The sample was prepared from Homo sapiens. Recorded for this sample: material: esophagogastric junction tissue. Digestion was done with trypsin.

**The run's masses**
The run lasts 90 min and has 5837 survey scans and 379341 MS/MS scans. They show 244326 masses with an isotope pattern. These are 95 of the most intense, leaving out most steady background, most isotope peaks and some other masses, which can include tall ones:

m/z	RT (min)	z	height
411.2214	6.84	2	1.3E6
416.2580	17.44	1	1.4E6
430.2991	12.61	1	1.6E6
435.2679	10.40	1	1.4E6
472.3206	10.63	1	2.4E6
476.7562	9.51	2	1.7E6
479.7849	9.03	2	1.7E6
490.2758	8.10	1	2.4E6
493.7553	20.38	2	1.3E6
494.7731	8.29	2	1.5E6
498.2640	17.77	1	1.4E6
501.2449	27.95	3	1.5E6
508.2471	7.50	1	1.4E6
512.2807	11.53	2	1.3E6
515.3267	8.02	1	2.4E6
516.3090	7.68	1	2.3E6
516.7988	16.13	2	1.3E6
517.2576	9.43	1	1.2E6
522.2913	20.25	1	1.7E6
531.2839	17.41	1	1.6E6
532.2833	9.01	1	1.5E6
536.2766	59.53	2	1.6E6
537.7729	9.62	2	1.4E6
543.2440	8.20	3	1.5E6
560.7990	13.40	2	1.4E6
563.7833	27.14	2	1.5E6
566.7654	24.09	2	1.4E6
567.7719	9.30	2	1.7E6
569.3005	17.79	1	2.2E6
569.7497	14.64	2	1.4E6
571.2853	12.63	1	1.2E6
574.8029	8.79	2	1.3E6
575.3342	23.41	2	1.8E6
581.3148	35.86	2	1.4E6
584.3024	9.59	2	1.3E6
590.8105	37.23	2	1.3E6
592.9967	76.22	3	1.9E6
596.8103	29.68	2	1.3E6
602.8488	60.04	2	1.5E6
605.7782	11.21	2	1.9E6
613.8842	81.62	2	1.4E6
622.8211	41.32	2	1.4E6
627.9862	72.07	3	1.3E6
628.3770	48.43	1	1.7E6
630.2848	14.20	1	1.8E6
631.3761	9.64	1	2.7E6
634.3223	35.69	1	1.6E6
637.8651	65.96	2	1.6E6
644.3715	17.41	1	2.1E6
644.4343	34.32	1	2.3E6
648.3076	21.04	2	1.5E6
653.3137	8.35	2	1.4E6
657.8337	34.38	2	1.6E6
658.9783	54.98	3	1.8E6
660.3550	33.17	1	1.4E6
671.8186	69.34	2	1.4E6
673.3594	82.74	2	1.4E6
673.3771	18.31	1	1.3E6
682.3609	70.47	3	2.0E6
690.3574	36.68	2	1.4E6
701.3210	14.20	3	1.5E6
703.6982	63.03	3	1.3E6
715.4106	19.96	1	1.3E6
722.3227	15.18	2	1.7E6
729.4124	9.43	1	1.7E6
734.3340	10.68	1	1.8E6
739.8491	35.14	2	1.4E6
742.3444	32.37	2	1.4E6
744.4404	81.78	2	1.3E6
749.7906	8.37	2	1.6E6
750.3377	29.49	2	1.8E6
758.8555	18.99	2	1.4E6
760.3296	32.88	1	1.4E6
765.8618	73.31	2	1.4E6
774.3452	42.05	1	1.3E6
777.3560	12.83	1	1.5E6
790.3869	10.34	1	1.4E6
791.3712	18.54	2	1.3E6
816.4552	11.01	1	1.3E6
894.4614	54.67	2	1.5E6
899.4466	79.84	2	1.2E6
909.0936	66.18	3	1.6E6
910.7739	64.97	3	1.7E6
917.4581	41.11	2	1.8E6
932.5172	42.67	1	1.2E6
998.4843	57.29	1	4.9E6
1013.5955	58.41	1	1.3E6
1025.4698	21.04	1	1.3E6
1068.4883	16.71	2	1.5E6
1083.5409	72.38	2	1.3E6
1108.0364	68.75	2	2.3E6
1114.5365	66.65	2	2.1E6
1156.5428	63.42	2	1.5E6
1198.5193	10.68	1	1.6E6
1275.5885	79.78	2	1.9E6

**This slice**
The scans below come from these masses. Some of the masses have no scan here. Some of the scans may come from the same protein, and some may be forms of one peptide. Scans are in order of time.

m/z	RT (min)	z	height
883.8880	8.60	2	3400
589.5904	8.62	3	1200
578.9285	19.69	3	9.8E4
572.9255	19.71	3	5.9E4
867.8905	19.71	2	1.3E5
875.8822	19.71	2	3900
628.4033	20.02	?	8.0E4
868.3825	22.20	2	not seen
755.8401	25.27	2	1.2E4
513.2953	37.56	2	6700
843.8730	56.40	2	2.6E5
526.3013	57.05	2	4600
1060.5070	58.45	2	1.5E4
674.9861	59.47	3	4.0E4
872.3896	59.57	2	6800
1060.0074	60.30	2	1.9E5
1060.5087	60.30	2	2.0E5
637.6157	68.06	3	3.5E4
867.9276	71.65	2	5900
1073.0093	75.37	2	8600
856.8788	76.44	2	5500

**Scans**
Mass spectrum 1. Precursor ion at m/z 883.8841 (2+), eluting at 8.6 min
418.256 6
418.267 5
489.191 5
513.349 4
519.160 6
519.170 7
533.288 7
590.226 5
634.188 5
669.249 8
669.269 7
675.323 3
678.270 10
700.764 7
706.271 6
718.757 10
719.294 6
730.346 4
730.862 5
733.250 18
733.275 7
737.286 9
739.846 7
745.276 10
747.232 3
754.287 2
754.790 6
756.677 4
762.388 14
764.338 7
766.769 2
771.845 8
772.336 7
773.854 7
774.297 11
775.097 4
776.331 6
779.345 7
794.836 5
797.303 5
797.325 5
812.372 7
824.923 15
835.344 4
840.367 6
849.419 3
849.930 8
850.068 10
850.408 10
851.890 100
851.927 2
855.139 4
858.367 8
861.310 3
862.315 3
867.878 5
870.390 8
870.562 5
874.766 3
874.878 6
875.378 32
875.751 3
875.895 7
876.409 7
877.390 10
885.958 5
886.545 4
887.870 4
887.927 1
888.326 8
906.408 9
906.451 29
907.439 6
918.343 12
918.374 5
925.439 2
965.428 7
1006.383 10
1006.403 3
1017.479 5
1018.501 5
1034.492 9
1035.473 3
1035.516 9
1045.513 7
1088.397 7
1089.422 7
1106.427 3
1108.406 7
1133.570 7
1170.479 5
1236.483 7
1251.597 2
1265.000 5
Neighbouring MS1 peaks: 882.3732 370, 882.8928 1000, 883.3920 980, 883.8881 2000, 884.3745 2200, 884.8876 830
Likeliest peptide: SHM(ox)M(ox)DVQGSTQDSAIK (confidence 99%)
Peaks accounted for: y(4) (418.267), b(4) (519.170), y(5) (533.288), b(5) (634.188), b(13)^2+ (718.757), b(6) (733.275), b(14)-H2O^2+ (745.276), b(14)^2+ (754.287), y(7) (762.388), y(14)^2+ (771.845), b(7)-CH4SO (797.325), y(15)^2+ (840.367), y(8) (849.419), b(7) (861.310), b(7) iso1 (862.315), precursor-H2O^2+ (874.878), precursor-NH3^2+ (875.378), y(9) (906.451), b(8) (918.343), y(10)-NH3 (1017.479), y(10) (1034.492), b(10)-H2O (1088.397), b(10) (1106.427), y(11) (1133.570), b(11)-CH4SO (1170.479)

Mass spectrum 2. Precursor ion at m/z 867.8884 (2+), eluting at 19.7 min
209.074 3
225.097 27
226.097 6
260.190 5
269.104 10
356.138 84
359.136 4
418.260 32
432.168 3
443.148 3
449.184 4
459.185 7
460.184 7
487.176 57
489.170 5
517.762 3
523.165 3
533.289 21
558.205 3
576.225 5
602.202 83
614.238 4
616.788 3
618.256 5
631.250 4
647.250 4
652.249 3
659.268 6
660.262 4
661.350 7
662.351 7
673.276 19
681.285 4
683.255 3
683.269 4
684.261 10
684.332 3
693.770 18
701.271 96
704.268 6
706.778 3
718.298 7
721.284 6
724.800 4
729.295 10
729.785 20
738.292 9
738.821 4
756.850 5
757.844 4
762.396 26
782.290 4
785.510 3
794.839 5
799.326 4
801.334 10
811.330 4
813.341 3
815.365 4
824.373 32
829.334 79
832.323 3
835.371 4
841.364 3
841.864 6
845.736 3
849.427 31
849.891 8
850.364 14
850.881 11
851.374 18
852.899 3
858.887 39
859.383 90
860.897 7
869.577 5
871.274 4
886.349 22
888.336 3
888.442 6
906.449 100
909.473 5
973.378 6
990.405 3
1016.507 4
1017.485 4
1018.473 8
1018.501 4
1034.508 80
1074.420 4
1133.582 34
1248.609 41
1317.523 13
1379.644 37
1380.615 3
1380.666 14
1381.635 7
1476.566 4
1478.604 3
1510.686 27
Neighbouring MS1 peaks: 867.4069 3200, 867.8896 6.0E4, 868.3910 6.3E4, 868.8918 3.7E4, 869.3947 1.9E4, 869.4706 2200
Against scan 1, this peptide measures about 31.99 Da lighter. The peaks in common include that scan's y(4), y(5), y(7), y(8), y(9), y(10) and y(11). Shifted by that mass: that scan's b(4) to 487.176, b(5) to 602.202, b(6) to 701.271, b(7) to 829.334, b(8) to 886.349.
Likeliest peptide: SHMMDVQGSTQDSAIK (confidence 99%)
Peaks accounted for: b(2) (225.097), internal-HM (269.104), b(3) (356.138), y(4) (418.260), internal-STQD (432.168), a(4) (459.185), b(4) (487.176), y(10)^2+ (517.762), y(5) (533.289), b(5) (602.202), b(12)^2+ (659.268), y(6) (661.350), a(6) (673.276), b(6)-H2O (683.269), b(13)-H2O^2+ (693.770), b(6) (701.271), b(14)-H2O^2+ (729.295), b(14)-NH3^2+ (729.785), b(14)^2+ (738.292), y(7) (762.396), b(15)^2+ (794.839), a(7) (801.334), b(7)-H2O (811.330), y(15)-H2O^2+ (815.365), y(15)^2+ (824.373), b(7) (829.334), y(8) (849.427), precursor-H2O^2+ (858.887), precursor-NH3^2+ (859.383), b(8) (886.349), y(9)-H2O (888.442), y(9) (906.449), b(9) (973.378), y(10)-H2O (1016.507), y(10)-NH3 (1017.485), y(10) (1034.508), b(10) (1074.420), y(11) (1133.582), y(12) (1248.609), b(12) (1317.523), y(13) (1379.644), y(14) (1510.686)

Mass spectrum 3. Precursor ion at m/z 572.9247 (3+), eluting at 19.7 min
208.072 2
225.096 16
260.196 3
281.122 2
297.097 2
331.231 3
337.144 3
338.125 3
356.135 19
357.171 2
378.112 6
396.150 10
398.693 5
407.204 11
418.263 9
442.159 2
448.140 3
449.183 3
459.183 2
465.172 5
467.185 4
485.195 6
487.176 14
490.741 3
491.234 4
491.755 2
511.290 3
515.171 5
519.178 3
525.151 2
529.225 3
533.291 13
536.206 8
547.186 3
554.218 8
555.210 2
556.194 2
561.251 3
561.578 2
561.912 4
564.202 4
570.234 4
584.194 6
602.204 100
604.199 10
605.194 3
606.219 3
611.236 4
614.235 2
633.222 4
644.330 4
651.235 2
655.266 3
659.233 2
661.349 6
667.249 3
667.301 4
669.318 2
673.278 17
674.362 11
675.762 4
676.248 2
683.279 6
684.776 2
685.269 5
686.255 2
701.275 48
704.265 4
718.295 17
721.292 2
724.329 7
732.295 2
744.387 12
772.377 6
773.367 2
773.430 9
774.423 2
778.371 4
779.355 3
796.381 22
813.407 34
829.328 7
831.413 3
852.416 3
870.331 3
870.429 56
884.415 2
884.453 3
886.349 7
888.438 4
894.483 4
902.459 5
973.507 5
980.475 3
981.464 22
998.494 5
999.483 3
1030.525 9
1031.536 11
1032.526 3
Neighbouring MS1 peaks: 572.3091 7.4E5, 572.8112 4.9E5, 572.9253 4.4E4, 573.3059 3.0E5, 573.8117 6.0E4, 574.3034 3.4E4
Compared with scan 2, this peptide measures about 18.01 Da lighter. Shared peaks include that scan's b(4), b(5), b(6), b(7), b(8), y(4), y(5) and y(6). Shifted by that mass: scan 2's y(7) to 744.387, y(8) to 831.413, y(9) to 888.438.
Likeliest peptide: SHMMDVQGST(-h2o)QDSAIK (confidence 85%); else none of these (confidence 15%)
Peaks accounted for: b(2) (225.096), y(2) (260.196), y(3) (331.231), b(3)-H2O (338.125), b(3) (356.135), internal-MMD (378.112), y(8)-H2O^2+ (407.204), y(4) (418.263), a(4) (459.183), b(4) (487.176), internal-HMMD (515.171), y(5) (533.291), b(5)-H2O (584.194), b(5) (602.204), y(6)-NH3 (644.330), y(6) (661.349), a(6) (673.278), b(13)-H2O^2+ (684.776), b(6) (701.275), y(7) (744.387), y(8)-H2O (813.407), b(7) (829.328), y(8) (831.413), y(9)-H2O (870.429), b(8) (886.349), y(9) (888.438), y(10)-H2O (998.494), y(10)-NH3 (999.483)

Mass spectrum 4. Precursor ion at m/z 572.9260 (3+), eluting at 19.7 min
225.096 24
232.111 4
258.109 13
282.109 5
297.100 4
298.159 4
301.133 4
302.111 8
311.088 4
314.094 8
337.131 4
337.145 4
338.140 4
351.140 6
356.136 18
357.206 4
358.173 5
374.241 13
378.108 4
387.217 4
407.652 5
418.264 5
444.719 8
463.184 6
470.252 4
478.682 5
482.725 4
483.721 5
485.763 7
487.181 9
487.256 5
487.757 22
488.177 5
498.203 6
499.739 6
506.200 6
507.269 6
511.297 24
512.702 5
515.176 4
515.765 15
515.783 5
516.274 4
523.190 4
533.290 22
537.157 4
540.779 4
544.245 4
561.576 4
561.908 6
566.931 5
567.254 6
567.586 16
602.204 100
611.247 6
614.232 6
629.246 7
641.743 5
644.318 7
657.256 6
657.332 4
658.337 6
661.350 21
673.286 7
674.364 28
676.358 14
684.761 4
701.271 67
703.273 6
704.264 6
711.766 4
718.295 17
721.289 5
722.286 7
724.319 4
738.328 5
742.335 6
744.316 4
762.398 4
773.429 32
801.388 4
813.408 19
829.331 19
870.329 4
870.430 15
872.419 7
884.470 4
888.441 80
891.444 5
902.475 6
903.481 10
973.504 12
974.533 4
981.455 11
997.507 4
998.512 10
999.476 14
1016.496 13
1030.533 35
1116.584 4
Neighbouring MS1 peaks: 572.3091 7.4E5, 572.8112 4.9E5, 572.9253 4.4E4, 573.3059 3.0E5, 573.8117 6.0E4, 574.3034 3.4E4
The same precursor as scan 3 and at about the same time. A modification may sit on another residue here, which would move the fragments between the two sites. Shared peaks include that scan's b(4), b(5), b(6), b(7), y(4), y(5), y(6) and y(9).
Likeliest peptide: SHMMDVQGS(-h2o)TQDSAIK (confidence 85%); else SHMMDVQGST(-h2o)QDSAIK (confidence 5%)
The fragments leave the site open.
Fragments explained for the first candidate: b(2) (225.096), b(6)^2+ (351.140), b(3) (356.136), y(4) (418.264), y(9)^2+ (444.719), b(4) (487.181), y(10)-H2O^2+ (499.739), internal-HMMD (515.176), y(5) (533.290), precursor-NH3^3+ (567.254), b(5) (602.204), b(12)-NH3^2+ (641.743), y(6)-NH3 (644.318), y(6) (661.350), b(13)-H2O^2+ (684.761), b(6) (701.271), y(14)-NH3^2+ (738.328), y(7) (762.398), y(8)-H2O (813.408), b(7) (829.331), y(9)-H2O (870.430), y(9) (888.441), y(10)-NH3 (999.476), y(10) (1016.496)

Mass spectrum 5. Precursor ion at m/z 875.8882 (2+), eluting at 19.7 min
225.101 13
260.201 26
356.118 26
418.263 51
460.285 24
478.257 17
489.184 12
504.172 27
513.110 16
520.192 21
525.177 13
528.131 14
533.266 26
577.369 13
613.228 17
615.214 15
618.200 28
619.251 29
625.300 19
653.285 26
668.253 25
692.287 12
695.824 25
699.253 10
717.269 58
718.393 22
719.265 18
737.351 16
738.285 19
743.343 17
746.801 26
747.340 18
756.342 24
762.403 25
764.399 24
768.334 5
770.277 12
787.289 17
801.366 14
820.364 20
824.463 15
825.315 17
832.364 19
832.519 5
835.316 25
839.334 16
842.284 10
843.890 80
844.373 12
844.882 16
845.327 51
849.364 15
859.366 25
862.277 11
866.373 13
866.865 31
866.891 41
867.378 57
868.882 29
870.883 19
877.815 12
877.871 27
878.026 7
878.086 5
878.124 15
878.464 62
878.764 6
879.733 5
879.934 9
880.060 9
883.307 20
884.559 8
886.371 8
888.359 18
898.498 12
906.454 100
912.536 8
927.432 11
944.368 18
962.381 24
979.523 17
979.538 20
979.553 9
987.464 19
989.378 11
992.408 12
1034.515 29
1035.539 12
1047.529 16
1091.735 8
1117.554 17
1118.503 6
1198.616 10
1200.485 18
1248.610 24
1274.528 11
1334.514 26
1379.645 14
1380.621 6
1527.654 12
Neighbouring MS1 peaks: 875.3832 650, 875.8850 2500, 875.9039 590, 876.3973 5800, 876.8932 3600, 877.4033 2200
Relative to scan 1, this peptide measures about 15.99 Da lighter. The peaks in common include scan 1's y(4), y(7), y(9) and y(10). Moved by the same mass, divided by the ion's charge: that scan's b(5) to 618.200, b(6) to 717.269, b(7) to 845.327, y(15)^2+ to 832.364.
Likeliest peptide: SHM(ox)MDVQGSTQDSAIK (confidence 85%); else SHMM(ox)DVQGSTQDSAIK (confidence 10%)
The fragments leave the site open.
Fragments explained for the first candidate: b(2) (225.101), y(2) (260.201), y(4) (418.263), b(5) (618.200), b(6)-H2O (699.253), b(6) (717.269), y(7) (762.403), y(15)^2+ (832.364), precursor-CH4SO^2+ (843.890), b(7) (845.327), precursor-H2O^2+ (866.891), precursor-NH3^2+ (867.378), y(9) (906.454), b(9) (989.378), y(10) (1034.515), b(11)-H2O (1200.485), y(12) (1248.610), y(13) (1379.645)

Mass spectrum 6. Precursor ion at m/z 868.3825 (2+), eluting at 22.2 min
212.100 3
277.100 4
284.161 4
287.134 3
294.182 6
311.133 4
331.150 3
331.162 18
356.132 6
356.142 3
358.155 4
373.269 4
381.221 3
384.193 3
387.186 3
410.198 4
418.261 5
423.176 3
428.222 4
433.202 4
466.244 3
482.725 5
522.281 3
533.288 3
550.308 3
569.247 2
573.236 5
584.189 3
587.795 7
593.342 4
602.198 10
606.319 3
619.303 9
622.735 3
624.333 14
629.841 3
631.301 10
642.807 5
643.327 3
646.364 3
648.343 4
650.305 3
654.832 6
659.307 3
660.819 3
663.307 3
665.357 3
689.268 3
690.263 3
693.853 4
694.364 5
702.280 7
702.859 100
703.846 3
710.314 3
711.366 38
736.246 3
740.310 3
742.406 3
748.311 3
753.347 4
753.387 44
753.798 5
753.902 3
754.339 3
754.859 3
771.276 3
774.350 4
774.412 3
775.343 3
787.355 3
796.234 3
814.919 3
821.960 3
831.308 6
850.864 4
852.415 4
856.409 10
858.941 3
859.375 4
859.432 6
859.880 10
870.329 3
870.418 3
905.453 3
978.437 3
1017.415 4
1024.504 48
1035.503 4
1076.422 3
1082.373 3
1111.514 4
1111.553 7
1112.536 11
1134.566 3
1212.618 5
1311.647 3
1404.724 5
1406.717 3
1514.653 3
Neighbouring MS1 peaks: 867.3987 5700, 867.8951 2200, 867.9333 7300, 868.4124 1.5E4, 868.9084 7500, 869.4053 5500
Likeliest peptide: no peptide assigned

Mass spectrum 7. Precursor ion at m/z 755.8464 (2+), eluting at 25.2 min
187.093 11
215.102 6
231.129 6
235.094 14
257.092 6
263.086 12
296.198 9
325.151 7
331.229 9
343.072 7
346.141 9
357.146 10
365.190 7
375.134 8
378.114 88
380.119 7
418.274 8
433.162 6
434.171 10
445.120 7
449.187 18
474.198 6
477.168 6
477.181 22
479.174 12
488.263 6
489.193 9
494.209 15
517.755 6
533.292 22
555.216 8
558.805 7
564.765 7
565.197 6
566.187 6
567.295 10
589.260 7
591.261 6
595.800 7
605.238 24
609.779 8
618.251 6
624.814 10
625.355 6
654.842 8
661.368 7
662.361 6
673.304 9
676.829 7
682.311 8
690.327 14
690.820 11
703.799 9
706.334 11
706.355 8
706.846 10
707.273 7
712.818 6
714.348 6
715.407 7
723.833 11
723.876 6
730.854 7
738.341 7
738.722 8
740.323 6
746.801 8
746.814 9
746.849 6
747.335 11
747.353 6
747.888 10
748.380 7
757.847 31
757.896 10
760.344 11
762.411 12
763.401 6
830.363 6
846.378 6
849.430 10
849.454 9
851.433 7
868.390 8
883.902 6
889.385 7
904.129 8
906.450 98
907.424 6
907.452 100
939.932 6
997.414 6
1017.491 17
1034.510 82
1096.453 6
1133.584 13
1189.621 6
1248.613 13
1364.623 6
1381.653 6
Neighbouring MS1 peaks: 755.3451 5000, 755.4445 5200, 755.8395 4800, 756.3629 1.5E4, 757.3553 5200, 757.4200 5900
Relative to scan 2, this peptide measures about 224.08 Da lighter. The peaks in common include that scan's y(5), y(7), y(8), y(9), y(10), y(10)^2+, y(11) and y(12). Moved by the same mass: that scan's b(4) to 263.086 (b(2) here), b(5) to 378.114 (b(3) here), b(6) to 477.181 (b(4) here), b(7) to 605.238 (b(5) here).
Likeliest peptide: MMDVQGSTQDSAIK (confidence 99%)
Peaks accounted for: internal-DV (215.102), a(2) (235.094), b(2) (263.086), y(3) (331.229), internal-MDV (346.141), b(3) (378.114), y(4) (418.274), a(4) (449.187), internal-MDVQ (474.198), b(4) (477.181), y(10)^2+ (517.755), y(5) (533.292), y(11)^2+ (567.295), b(5) (605.238), y(12)^2+ (624.814), y(13)^2+ (690.327), precursor-H2O^2+ (746.849), precursor-NH3^2+ (747.335), precursor-H2O^2+ iso1 (747.353), y(7) (762.411), y(8) (849.430), y(9) (906.450), y(9) iso1 (907.452), y(10)-NH3 (1017.491), y(10) (1034.510), y(11) (1133.584), y(12) (1248.613)

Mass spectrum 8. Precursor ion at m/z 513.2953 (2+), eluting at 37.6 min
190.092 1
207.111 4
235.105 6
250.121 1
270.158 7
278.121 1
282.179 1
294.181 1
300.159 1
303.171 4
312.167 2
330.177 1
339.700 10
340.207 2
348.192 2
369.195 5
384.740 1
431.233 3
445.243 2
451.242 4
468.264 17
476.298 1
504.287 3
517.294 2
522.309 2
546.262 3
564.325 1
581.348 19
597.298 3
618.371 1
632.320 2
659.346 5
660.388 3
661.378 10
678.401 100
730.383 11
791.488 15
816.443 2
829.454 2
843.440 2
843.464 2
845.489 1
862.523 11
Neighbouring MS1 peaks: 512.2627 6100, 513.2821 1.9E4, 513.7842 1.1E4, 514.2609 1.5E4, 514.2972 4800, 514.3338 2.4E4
Likeliest peptide: YALPLVGHR (confidence 99%)
Peaks accounted for: a(2) (207.111), b(2) (235.105), internal-ALP (282.179), b(3)-H2O (330.177), y(6)^2+ (339.700), b(3) (348.192), y(3) (369.195), b(4) (445.243), y(4)-NH3 (451.242), y(4) (468.264), precursor-H2O^2+ (504.287), y(5)-NH3 (564.325), y(5) (581.348), y(6)-NH3 (661.378), y(6) (678.401), y(7) (791.488), y(8)-NH3 (845.489), y(8) (862.523)

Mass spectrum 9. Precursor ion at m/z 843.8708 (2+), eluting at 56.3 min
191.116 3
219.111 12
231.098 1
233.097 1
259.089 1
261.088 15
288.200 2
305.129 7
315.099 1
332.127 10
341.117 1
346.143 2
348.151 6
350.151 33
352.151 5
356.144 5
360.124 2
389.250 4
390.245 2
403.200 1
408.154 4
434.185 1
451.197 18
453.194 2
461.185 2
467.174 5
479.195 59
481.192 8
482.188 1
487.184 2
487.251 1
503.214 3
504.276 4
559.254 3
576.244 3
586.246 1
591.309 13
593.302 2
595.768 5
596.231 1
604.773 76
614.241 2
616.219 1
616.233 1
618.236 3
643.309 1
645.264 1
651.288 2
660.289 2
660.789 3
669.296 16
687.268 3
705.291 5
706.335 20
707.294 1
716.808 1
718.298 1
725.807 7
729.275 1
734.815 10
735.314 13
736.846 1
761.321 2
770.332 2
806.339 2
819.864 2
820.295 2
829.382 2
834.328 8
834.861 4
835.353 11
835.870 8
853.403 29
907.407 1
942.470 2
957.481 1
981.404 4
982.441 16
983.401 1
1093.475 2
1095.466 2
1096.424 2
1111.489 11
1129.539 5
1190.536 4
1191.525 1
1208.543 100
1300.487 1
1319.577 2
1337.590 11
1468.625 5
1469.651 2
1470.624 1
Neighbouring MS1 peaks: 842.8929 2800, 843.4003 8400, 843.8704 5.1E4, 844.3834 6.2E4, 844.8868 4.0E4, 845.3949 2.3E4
Likeliest peptide: FAMEPEEFDSDTLR (confidence 99%)
Peaks accounted for: a(2) (191.116), b(2) (219.111), internal-ME-CO (233.097), internal-ME (261.088), y(2) (288.200), internal-AME (332.127), b(3) (350.151), internal-EPE (356.144), y(3) (389.250), a(4) (451.197), b(4)-H2O (461.185), b(4) (479.195), internal-MEPE (487.184), y(4)-NH3 (487.251), internal-PEEF (503.214), y(4) (504.276), b(5) (576.244), y(5) (591.309), y(10)-H2O^2+ (595.768), y(10)^2+ (604.773), internal-PEEFD (618.236), y(11)-H2O^2+ (660.289), y(11)-NH3^2+ (660.789), y(11)^2+ (669.296), b(6) (705.291), y(6) (706.335), y(12)-H2O^2+ (725.807), y(12)^2+ (734.815), y(12)^2+ iso1 (735.314), y(13)-H2O^2+ (761.321), y(13)^2+ (770.332), a(7) (806.339), b(7) (834.328), precursor-H2O^2+ (834.861), precursor-NH3^2+ (835.353), y(7) (853.403), b(8) (981.404), y(8) (982.441), y(9)-H2O (1093.475), b(9) (1096.424), y(9) (1111.489), y(10)-H2O (1190.536), y(10)-NH3 (1191.525), y(10) (1208.543), y(11)-H2O (1319.577), y(11) (1337.590), y(12) (1468.625)
Probably mixed in: MDVNVGDIDIEGPEGK, charge 2, m/z 844.39; its peaks: b(3) (346.143), b(5) (559.254), y(9) (957.481), y(11) (1129.539)

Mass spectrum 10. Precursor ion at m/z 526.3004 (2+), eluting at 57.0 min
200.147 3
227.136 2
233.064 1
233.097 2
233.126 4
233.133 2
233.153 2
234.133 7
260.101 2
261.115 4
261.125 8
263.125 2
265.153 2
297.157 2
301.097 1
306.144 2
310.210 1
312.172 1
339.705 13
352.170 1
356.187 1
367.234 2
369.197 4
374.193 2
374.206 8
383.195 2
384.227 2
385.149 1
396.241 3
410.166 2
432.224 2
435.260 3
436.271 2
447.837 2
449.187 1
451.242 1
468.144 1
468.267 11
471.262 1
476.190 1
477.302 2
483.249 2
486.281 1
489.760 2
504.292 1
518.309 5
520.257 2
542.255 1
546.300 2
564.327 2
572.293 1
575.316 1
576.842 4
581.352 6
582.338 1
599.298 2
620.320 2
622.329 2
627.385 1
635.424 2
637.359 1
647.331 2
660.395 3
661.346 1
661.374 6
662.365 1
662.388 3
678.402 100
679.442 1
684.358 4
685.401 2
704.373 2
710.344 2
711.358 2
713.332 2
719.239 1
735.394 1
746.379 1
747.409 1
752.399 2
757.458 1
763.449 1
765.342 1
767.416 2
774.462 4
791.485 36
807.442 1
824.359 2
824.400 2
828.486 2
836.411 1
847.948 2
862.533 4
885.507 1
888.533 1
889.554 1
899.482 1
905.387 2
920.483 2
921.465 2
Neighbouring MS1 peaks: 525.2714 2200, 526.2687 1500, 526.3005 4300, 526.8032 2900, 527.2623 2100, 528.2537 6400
Relative to scan 8, this peptide measures about 26.01 Da heavier. Shared peaks include that scan's y(3), y(4), y(5), y(6), y(6)^2+, y(7) and y(8). Moved by the same mass: scan 8's b(3) to 374.206, b(4) to 471.262.
Likeliest peptide: (+26)-YALPLVGHR (confidence 85%); else none of these (confidence 15%)
Peaks accounted for: a(2) (233.126), b(2) (261.125), internal-PLV (310.210), y(2) (312.172), y(6)^2+ (339.705), y(3)-NH3 (352.170), internal-PLVG (367.234), y(3) (369.197), b(3) (374.206), y(7)^2+ (396.241), y(4)-NH3 (451.242), y(4) (468.267), b(4) (471.262), internal-PLVGH (504.292), y(5)-NH3 (564.327), y(5) (581.352), y(6)-NH3 (661.374), y(6) (678.402), y(7)-NH3 (774.462), y(7) (791.485), y(8) (862.533)

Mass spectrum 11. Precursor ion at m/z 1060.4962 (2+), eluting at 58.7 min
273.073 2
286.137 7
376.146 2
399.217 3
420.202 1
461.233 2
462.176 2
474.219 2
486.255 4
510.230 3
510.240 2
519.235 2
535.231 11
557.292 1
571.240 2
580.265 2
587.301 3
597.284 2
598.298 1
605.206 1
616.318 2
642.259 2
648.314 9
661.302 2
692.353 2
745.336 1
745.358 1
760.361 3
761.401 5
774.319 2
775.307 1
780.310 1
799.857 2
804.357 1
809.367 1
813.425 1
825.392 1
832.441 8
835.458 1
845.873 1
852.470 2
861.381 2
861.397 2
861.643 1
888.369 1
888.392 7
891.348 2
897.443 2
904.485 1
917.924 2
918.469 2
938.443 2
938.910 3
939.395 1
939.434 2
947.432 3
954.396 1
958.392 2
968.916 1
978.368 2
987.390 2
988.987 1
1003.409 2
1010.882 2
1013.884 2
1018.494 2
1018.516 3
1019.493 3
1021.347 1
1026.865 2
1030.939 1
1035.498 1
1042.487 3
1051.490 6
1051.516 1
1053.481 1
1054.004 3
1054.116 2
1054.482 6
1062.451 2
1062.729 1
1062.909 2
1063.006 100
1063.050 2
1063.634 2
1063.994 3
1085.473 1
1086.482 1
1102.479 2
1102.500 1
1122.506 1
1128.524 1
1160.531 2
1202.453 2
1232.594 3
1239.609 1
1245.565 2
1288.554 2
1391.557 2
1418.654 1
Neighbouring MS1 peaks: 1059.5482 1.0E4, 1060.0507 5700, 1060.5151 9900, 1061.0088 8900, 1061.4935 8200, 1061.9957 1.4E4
Likeliest peptide: DLGLSESGEDVN(deam)AAILDESGK (confidence 95%)
Peaks accounted for: b(3) (286.137), b(4) (399.217), y(4) (420.202), b(5) (486.255), y(5) (535.231), b(6)-H2O (597.284), y(6) (648.314), y(7) (761.401), y(16)-NH3^2+ (809.367), y(8) (832.441), y(17)^2+ (861.381), b(9) (888.392), y(18)^2+ (917.924), b(10) (1003.409), y(10) (1018.516), precursor-H2O^2+ (1051.490), b(11) (1102.500), y(12) (1232.594), b(13) (1288.554), y(14) (1418.654)

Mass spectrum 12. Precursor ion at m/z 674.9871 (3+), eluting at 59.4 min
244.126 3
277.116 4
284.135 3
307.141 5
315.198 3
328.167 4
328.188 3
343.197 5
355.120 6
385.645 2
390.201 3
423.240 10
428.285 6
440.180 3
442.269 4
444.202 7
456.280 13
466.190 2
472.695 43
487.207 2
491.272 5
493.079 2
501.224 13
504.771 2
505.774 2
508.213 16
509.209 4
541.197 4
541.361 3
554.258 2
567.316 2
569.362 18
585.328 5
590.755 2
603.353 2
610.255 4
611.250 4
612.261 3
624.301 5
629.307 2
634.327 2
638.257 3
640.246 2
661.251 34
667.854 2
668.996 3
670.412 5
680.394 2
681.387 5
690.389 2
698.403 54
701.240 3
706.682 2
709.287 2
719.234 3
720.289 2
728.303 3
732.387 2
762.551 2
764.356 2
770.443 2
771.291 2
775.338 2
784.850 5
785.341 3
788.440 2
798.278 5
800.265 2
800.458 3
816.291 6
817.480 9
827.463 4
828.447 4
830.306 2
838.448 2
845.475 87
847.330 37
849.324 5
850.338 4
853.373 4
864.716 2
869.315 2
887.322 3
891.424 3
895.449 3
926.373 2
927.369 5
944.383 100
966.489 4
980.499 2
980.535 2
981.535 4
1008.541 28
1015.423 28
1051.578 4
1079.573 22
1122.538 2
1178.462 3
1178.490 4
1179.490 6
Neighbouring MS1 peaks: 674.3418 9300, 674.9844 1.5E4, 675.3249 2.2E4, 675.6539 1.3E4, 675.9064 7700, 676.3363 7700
Likeliest peptide: KDVLIEFYAPWC(cam)GHC(cam)K (confidence 99%)
Peaks accounted for: b(2) (244.126), internal-EF (277.116), y(2) (307.141), a(3) (315.198), internal-DVL (328.188), b(3) (343.197), internal-IEF (390.201), b(7)^2+ (423.240), a(4) (428.285), internal-EFY (440.180), y(3) (444.202), b(4) (456.280), y(7)^2+ (472.695), y(4) (501.224), b(8)^2+ (504.771), y(8)^2+ (508.213), internal-WC(cam)GH (541.197), b(5) (569.362), y(5) (661.251), a(6) (670.412), b(6)-H2O (680.394), b(6)-NH3 (681.387), b(6) (698.403), y(12)-H2O^2+ (775.338), internal-PWC(cam)GHC(cam) (798.278), a(7) (817.480), b(7)-H2O (827.463), b(7)-NH3 (828.447), y(6)-NH3 (830.306), b(7) (845.475), y(6) (847.330), y(7)-NH3 (927.369), y(7) (944.383), a(8) (980.535), b(8) (1008.541), y(8) (1015.423), a(9) (1051.578), b(9) (1079.573), y(9) (1178.490), y(9) iso1 (1179.490)

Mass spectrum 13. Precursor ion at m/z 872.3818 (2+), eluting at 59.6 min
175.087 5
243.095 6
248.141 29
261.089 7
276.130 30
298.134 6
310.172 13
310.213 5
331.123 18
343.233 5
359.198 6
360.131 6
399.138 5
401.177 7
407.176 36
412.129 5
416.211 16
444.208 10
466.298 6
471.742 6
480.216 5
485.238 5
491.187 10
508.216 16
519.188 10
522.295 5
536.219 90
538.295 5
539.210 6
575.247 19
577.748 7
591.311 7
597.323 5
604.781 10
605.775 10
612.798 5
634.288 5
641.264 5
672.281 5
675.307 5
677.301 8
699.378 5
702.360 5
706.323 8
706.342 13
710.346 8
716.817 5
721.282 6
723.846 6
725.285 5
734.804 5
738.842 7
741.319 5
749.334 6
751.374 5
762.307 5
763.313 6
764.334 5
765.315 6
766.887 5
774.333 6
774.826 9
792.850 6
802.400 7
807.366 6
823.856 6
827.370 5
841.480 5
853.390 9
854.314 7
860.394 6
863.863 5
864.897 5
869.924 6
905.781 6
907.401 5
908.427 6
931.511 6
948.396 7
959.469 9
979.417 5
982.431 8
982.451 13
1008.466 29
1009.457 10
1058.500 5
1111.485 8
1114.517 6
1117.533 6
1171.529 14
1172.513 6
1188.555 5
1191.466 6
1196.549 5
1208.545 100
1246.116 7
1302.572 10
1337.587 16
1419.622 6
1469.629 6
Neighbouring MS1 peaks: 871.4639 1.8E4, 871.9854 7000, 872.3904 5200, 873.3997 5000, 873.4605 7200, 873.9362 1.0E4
Compared with scan 9, this peptide measures about 57.02 Da heavier. Recurring here: scan 9's y(6), y(7), y(8), y(9), y(10), y(10)^2+, y(11) and y(12)^2+. Moved by the same mass: scan 9's b(2) to 276.130, b(3) to 407.176, b(4) to 536.219, b(6) to 762.307.
Likeliest peptide: (cam)-FAMEPEEFDSDTLR (confidence 75%); else none of these (confidence 25%)
Peaks accounted for: a(2) (248.141), b(2) (276.130), b(3) (407.176), b(4) (536.219), y(5) (591.311), y(10)^2+ (604.781), y(6) (706.342), y(12)^2+ (734.804), b(6) (762.307), y(7) (853.390), precursor-NH3^2+ (863.863), y(8) (982.451), y(9) (1111.485), y(10) (1208.545), y(11) (1337.587)

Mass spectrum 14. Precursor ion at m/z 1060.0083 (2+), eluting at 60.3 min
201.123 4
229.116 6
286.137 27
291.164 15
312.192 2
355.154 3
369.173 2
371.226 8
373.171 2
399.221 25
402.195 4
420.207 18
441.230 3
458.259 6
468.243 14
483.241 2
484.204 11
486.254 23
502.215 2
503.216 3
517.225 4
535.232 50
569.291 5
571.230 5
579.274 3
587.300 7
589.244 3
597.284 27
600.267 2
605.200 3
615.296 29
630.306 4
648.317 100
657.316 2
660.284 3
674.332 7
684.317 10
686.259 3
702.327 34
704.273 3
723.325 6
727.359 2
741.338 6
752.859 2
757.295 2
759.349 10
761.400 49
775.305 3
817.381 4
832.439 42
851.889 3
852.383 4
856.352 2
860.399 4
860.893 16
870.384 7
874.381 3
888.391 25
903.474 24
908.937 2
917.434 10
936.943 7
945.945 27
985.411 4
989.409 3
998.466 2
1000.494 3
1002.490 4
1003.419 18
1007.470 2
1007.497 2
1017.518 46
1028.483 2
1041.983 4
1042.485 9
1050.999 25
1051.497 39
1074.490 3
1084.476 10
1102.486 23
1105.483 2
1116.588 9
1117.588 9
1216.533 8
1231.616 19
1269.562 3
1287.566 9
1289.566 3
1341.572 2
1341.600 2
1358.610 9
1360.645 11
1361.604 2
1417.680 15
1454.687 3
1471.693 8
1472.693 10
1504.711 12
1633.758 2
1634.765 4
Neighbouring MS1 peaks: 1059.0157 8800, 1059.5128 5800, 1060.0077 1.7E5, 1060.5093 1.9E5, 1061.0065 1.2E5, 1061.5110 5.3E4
Relative to scan 11, the neutral mass is about 0.98 Da lighter. Shared peaks include that scan's b(9), b(10), b(11), y(4), y(5), y(6), y(7) and y(8). Moved by the same mass, divided by the ion's charge: that scan's b(13) to 1287.566, y(10) to 1017.518, y(12) to 1231.616, y(14) to 1417.680, y(17)^2+ to 860.893.
Likeliest peptide: DLGLSESGEDVNAAILDESGK (confidence 99%)
Peaks accounted for: a(2) (201.123), b(2) (229.116), b(3) (286.137), y(3) (291.164), a(4) (371.226), b(4) (399.221), y(4)-H2O (402.195), y(4) (420.207), a(5) (458.259), b(5)-H2O (468.243), b(5) (486.254), y(5)-H2O (517.225), y(5) (535.232), a(6) (587.300), b(6)-H2O (597.284), b(6) (615.296), y(6)-H2O (630.306), y(6) (648.317), a(7) (674.332), b(7)-H2O (684.317), b(7) (702.327), b(8)-H2O (741.338), y(15)^2+ (752.859), b(8) (759.349), y(7) (761.400), y(16)^2+ (817.381), y(8) (832.439), y(17)-H2O^2+ (851.889), y(17)-NH3^2+ (852.383), a(9) (860.399), y(17)^2+ (860.893), b(9)-H2O (870.384), b(9) (888.391), y(9) (903.474), y(18)^2+ (917.434), y(19)-H2O^2+ (936.943), y(19)^2+ (945.945), b(10)-H2O (985.411), y(10)-NH3 (1000.494), y(20)^2+ (1002.490), b(10) (1003.419), y(10) (1017.518), precursor-H2O^2+ (1050.999), precursor-NH3^2+ (1051.497), a(11) (1074.490), b(11)-H2O (1084.476), b(11) (1102.486), y(11) (1116.588), y(11) iso1 (1117.588), b(12) (1216.533), y(12) (1231.616), b(13)-H2O (1269.562), b(13) (1287.566), b(14)-NH3 (1341.572), b(14) (1358.610), y(13) (1360.645), y(14) (1417.680), b(15) (1471.693), b(15) iso1 (1472.693), y(15) (1504.711), y(16) (1633.758), y(16) iso1 (1634.765)

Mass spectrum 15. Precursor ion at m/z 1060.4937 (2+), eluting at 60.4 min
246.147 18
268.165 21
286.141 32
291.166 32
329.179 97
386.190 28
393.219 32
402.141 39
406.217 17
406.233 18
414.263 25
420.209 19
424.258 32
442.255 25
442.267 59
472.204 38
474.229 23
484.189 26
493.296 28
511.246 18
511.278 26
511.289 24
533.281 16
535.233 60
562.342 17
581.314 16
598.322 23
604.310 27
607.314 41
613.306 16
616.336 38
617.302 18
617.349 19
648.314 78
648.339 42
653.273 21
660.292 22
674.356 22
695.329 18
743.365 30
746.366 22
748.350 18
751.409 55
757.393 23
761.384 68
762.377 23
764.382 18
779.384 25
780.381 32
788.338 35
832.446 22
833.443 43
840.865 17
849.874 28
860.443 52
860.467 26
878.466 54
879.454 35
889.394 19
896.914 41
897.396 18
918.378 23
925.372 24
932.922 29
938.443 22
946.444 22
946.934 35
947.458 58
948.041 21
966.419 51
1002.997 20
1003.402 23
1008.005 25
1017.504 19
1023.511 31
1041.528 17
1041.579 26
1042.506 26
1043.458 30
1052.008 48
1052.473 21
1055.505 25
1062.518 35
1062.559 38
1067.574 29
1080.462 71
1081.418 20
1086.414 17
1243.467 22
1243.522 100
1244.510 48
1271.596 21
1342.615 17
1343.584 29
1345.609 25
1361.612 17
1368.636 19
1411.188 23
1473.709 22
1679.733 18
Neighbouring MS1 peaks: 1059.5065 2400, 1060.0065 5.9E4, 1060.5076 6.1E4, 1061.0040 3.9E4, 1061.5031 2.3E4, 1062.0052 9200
Likeliest peptide: DLGLSESGEDVNAAILDESGK selected as M+1 (confidence 25%); else DLGLSESGEDVN(deam)AAILDESGK (confidence 15%); else none of these (confidence 60%)
A deamidated peptide is hard to tell from a heavier isotope of the unmodified one.
Fragments explained for the first candidate: b(3) (286.141), y(3) (291.166), y(4) (420.209), y(5) (535.233), y(12)-H2O^2+ (607.314), y(6) (648.314), y(8) (832.446), y(8) iso1 (833.443), b(10) (1003.402), y(10) (1017.504)

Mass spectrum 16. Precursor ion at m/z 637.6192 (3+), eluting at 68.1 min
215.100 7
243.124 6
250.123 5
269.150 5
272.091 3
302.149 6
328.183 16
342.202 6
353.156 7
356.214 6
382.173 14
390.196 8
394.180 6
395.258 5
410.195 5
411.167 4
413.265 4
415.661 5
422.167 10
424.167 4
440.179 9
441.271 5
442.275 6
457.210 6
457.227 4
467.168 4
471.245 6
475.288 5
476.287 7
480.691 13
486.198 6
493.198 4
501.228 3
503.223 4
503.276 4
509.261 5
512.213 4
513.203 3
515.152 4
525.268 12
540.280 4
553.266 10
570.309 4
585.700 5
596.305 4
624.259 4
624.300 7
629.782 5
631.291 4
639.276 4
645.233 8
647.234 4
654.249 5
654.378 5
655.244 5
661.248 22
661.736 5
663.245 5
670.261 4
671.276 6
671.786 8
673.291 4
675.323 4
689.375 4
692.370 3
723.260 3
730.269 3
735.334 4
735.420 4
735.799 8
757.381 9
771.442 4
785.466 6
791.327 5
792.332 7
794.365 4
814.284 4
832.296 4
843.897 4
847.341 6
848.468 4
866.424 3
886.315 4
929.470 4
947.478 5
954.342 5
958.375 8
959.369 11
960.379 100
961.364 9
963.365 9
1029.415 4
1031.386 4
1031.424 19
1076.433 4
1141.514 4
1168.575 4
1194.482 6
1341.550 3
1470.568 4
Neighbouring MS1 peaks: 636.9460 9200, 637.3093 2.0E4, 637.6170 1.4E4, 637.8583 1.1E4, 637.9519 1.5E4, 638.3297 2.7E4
Relative to scan 12, the neutral mass is about 112.10 Da lighter. The peaks in common include that scan's y(4), y(5) and y(6).
Likeliest peptide: DVLIEFYAP(ox)WC(cam)GHC(cam)K (confidence 85%); else DVLIEFYAPW(ox)C(cam)GHC(cam)K (confidence 5%)
The fragments leave the site open.
Fragments explained for the first candidate: b(2) (215.100), b(3) (328.183), internal-LIE (356.214), internal-FYA (382.173), y(6)-NH3^2+ (415.661), internal-EFY-H2O (422.167), y(6)^2+ (424.167), internal-EFY (440.179), b(4) (441.271), y(7)^2+ (480.691), y(4) (501.228), internal-IEFY (553.266), b(5) (570.309), y(5) (661.248), y(10)^2+ (671.276), y(11)^2+ (735.799), y(12)^2+ (792.332), y(6) (847.341), y(7) (960.379), y(8) (1031.424), y(9) (1194.482), y(10) (1341.550), y(11) (1470.568)

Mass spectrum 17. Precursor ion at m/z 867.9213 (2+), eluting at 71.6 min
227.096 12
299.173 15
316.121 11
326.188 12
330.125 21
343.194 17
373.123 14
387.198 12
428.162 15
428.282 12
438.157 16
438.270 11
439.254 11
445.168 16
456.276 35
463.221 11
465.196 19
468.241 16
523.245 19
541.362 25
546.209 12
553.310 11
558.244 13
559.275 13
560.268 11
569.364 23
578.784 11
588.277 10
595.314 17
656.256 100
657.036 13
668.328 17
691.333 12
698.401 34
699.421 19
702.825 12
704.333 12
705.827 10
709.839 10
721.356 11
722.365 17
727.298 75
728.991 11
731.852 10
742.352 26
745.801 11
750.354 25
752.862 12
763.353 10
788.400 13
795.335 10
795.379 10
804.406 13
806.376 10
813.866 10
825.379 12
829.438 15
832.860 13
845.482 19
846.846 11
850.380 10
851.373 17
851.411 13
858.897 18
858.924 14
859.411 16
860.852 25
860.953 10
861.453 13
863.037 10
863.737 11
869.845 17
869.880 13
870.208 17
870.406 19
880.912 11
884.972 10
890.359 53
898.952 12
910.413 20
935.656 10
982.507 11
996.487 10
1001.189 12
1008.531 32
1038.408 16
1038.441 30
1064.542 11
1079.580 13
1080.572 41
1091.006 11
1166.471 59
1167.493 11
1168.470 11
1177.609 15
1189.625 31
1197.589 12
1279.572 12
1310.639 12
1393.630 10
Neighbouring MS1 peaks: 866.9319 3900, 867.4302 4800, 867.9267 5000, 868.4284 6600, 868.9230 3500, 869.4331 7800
Against scan 12, this peptide measures about 288.11 Da lighter. Shared peaks include scan 12's b(3), b(4), b(5), b(6), b(7), b(8) and b(9). Shifted by that mass: that scan's y(7) to 656.256 (y(5) here), y(8) to 727.298 (y(6) here), y(9) to 890.359 (y(7) here).
Likeliest peptide: KDVLIEFYAPWC(cam)GH (confidence 99%)
Peaks accounted for: b(3) (343.194), y(3) (373.123), a(4) (428.282), b(4)-H2O (438.270), b(4)-NH3 (439.254), b(4) (456.276), b(5) (569.364), y(5) (656.256), b(6) (698.401), y(6) (727.298), b(12)-H2O^2+ (752.862), b(7) (845.482), precursor-H2O^2+ (858.924), precursor-NH3^2+ (859.411), y(7) (890.359), b(8) (1008.531), b(9) (1079.580), y(9) (1166.471), y(10) (1279.572)

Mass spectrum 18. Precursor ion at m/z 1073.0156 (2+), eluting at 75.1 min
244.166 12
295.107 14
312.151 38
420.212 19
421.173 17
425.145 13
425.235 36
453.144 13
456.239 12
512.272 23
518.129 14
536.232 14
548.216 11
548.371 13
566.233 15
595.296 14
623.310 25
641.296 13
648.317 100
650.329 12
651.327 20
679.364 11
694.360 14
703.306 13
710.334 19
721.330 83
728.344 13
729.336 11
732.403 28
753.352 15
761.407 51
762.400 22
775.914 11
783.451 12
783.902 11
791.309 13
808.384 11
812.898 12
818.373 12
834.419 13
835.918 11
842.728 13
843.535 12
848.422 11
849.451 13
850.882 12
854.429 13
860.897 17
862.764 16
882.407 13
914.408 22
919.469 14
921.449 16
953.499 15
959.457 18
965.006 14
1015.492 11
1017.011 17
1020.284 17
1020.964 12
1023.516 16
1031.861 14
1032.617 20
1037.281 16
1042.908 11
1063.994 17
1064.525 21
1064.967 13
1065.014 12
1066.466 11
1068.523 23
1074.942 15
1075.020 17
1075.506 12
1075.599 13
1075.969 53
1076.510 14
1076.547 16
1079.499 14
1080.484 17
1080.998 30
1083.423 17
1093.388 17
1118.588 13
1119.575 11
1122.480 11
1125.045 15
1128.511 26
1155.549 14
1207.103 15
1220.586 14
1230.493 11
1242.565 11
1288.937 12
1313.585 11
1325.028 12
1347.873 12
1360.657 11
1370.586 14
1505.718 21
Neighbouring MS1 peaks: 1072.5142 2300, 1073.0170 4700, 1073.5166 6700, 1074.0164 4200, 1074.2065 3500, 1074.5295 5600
Against scan 14, this peptide measures about 26.01 Da heavier. Shared peaks include that scan's y(4), y(6), y(7), y(13) and y(17)^2+. Moved by the same mass: that scan's b(3) to 312.151, b(4) to 425.235, b(5) to 512.272, b(7) to 728.344, b(9) to 914.408.
Likeliest peptide: (+26)-DLGLSESGEDVNAAILDESGK (confidence 90%)
Peaks accounted for: b(3) (312.151), y(4) (420.212), b(4) (425.235), b(5) (512.272), b(6)-H2O (623.310), y(6) (648.317), b(7)-H2O (710.334), b(7) (728.344), y(7) (761.407), y(16)-H2O^2+ (808.384), y(17)^2+ (860.897), b(9) (914.408), precursor-H2O^2+ (1063.994), b(11) (1128.511), b(12) (1242.565), b(13) (1313.585), y(13) (1360.657)

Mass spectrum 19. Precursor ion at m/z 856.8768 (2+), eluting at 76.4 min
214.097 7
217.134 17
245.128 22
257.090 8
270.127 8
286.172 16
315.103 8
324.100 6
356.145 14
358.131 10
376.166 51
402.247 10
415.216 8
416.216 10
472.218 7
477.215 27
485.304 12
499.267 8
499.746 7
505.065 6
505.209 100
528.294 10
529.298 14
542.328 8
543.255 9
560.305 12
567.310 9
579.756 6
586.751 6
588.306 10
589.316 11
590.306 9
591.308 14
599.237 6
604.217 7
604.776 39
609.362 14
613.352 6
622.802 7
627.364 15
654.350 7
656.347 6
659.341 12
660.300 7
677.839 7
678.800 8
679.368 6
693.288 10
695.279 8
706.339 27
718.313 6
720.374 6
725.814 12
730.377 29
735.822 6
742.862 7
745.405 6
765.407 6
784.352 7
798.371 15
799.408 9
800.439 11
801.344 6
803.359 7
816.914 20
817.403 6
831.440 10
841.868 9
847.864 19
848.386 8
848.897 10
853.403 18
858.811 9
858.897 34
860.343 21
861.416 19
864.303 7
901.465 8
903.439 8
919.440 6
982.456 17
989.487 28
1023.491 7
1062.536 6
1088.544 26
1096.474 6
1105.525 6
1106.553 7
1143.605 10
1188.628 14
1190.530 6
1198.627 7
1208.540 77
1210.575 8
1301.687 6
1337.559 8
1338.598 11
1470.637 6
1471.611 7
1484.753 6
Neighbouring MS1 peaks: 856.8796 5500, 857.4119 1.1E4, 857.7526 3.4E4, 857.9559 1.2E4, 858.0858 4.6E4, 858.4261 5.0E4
Against scan 9, the neutral mass is about 26.01 Da heavier. Shared peaks include scan 9's y(5), y(6), y(7), y(8), y(10) and y(10)^2+. Shifted by that mass: that scan's b(2) to 245.128, b(3) to 376.166, b(4) to 505.209, b(7) to 860.343.
Likeliest peptide: (+26)-FAMEPEEFDSDTLR (confidence 90%)
Peaks accounted for: a(2) (217.134), b(2) (245.128), internal-EPE (356.145), b(3) (376.166), a(4) (477.215), b(4) (505.209), y(5) (591.308), y(10)^2+ (604.776), y(11)-H2O^2+ (660.300), y(6) (706.339), y(12)-H2O^2+ (725.814), precursor-H2O^2+ (847.864), y(7) (853.403), b(7) (860.343), y(8) (982.456), y(10)-H2O (1190.530), y(10) (1208.540), y(11) (1337.559)

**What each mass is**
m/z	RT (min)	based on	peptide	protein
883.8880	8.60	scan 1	SHM(ox)M(ox)DVQGSTQDSAIK	PDIA4
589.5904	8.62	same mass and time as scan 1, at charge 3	SHM(ox)M(ox)DVQGSTQDSAIK	PDIA4
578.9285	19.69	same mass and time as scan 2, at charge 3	SHMMDVQGSTQDSAIK	PDIA4
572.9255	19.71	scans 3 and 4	SHMMDVQGST(-h2o)QDSAIK	PDIA4
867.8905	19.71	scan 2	SHMMDVQGSTQDSAIK	PDIA4
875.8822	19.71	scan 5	SHM(ox)MDVQGSTQDSAIK (site uncertain)	PDIA4
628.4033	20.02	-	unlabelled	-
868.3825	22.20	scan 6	unlabelled	-
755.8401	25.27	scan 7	MMDVQGSTQDSAIK	PDIA4
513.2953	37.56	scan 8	YALPLVGHR	PDIA4
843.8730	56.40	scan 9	FAMEPEEFDSDTLR	PDIA4
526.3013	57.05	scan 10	(+26)-YALPLVGHR	PDIA4
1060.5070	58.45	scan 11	DLGLSESGEDVN(deam)AAILDESGK	PDIA4
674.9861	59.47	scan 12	KDVLIEFYAPWC(cam)GHC(cam)K	PDIA4 (or a close relative)
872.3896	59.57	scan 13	(cam)-FAMEPEEFDSDTLR (uncertain)	PDIA4, if the peptide is right
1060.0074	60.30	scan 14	DLGLSESGEDVNAAILDESGK	PDIA4
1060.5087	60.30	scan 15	DLGLSESGEDVNAAILDESGK selected as M+1 (only a guess)	PDIA4, if the peptide is right
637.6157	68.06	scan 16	DVLIEFYAP(ox)WC(cam)GHC(cam)K (site uncertain)	PDIA4 (or a close relative)
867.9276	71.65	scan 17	KDVLIEFYAPWC(cam)GH	PDIA4 (or a close relative)
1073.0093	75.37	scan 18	(+26)-DLGLSESGEDVNAAILDESGK	PDIA4
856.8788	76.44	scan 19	(+26)-FAMEPEEFDSDTLR	PDIA4

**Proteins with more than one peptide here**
- Scans 1, 2, 3, 4, 5, 7, 8, 9, 10, 11, 12, 14, 16, 17, 18 and 19: 8 peptides of Protein disulfide-isomerase A4 (PDIA4, P13667). These scans cover residues 371-386, 392-400, 464-484, 486-499 and 544-559 of its 645 residues. 3 of the peptides could also come from a close relative. Scans 13 and 15 may belong here too.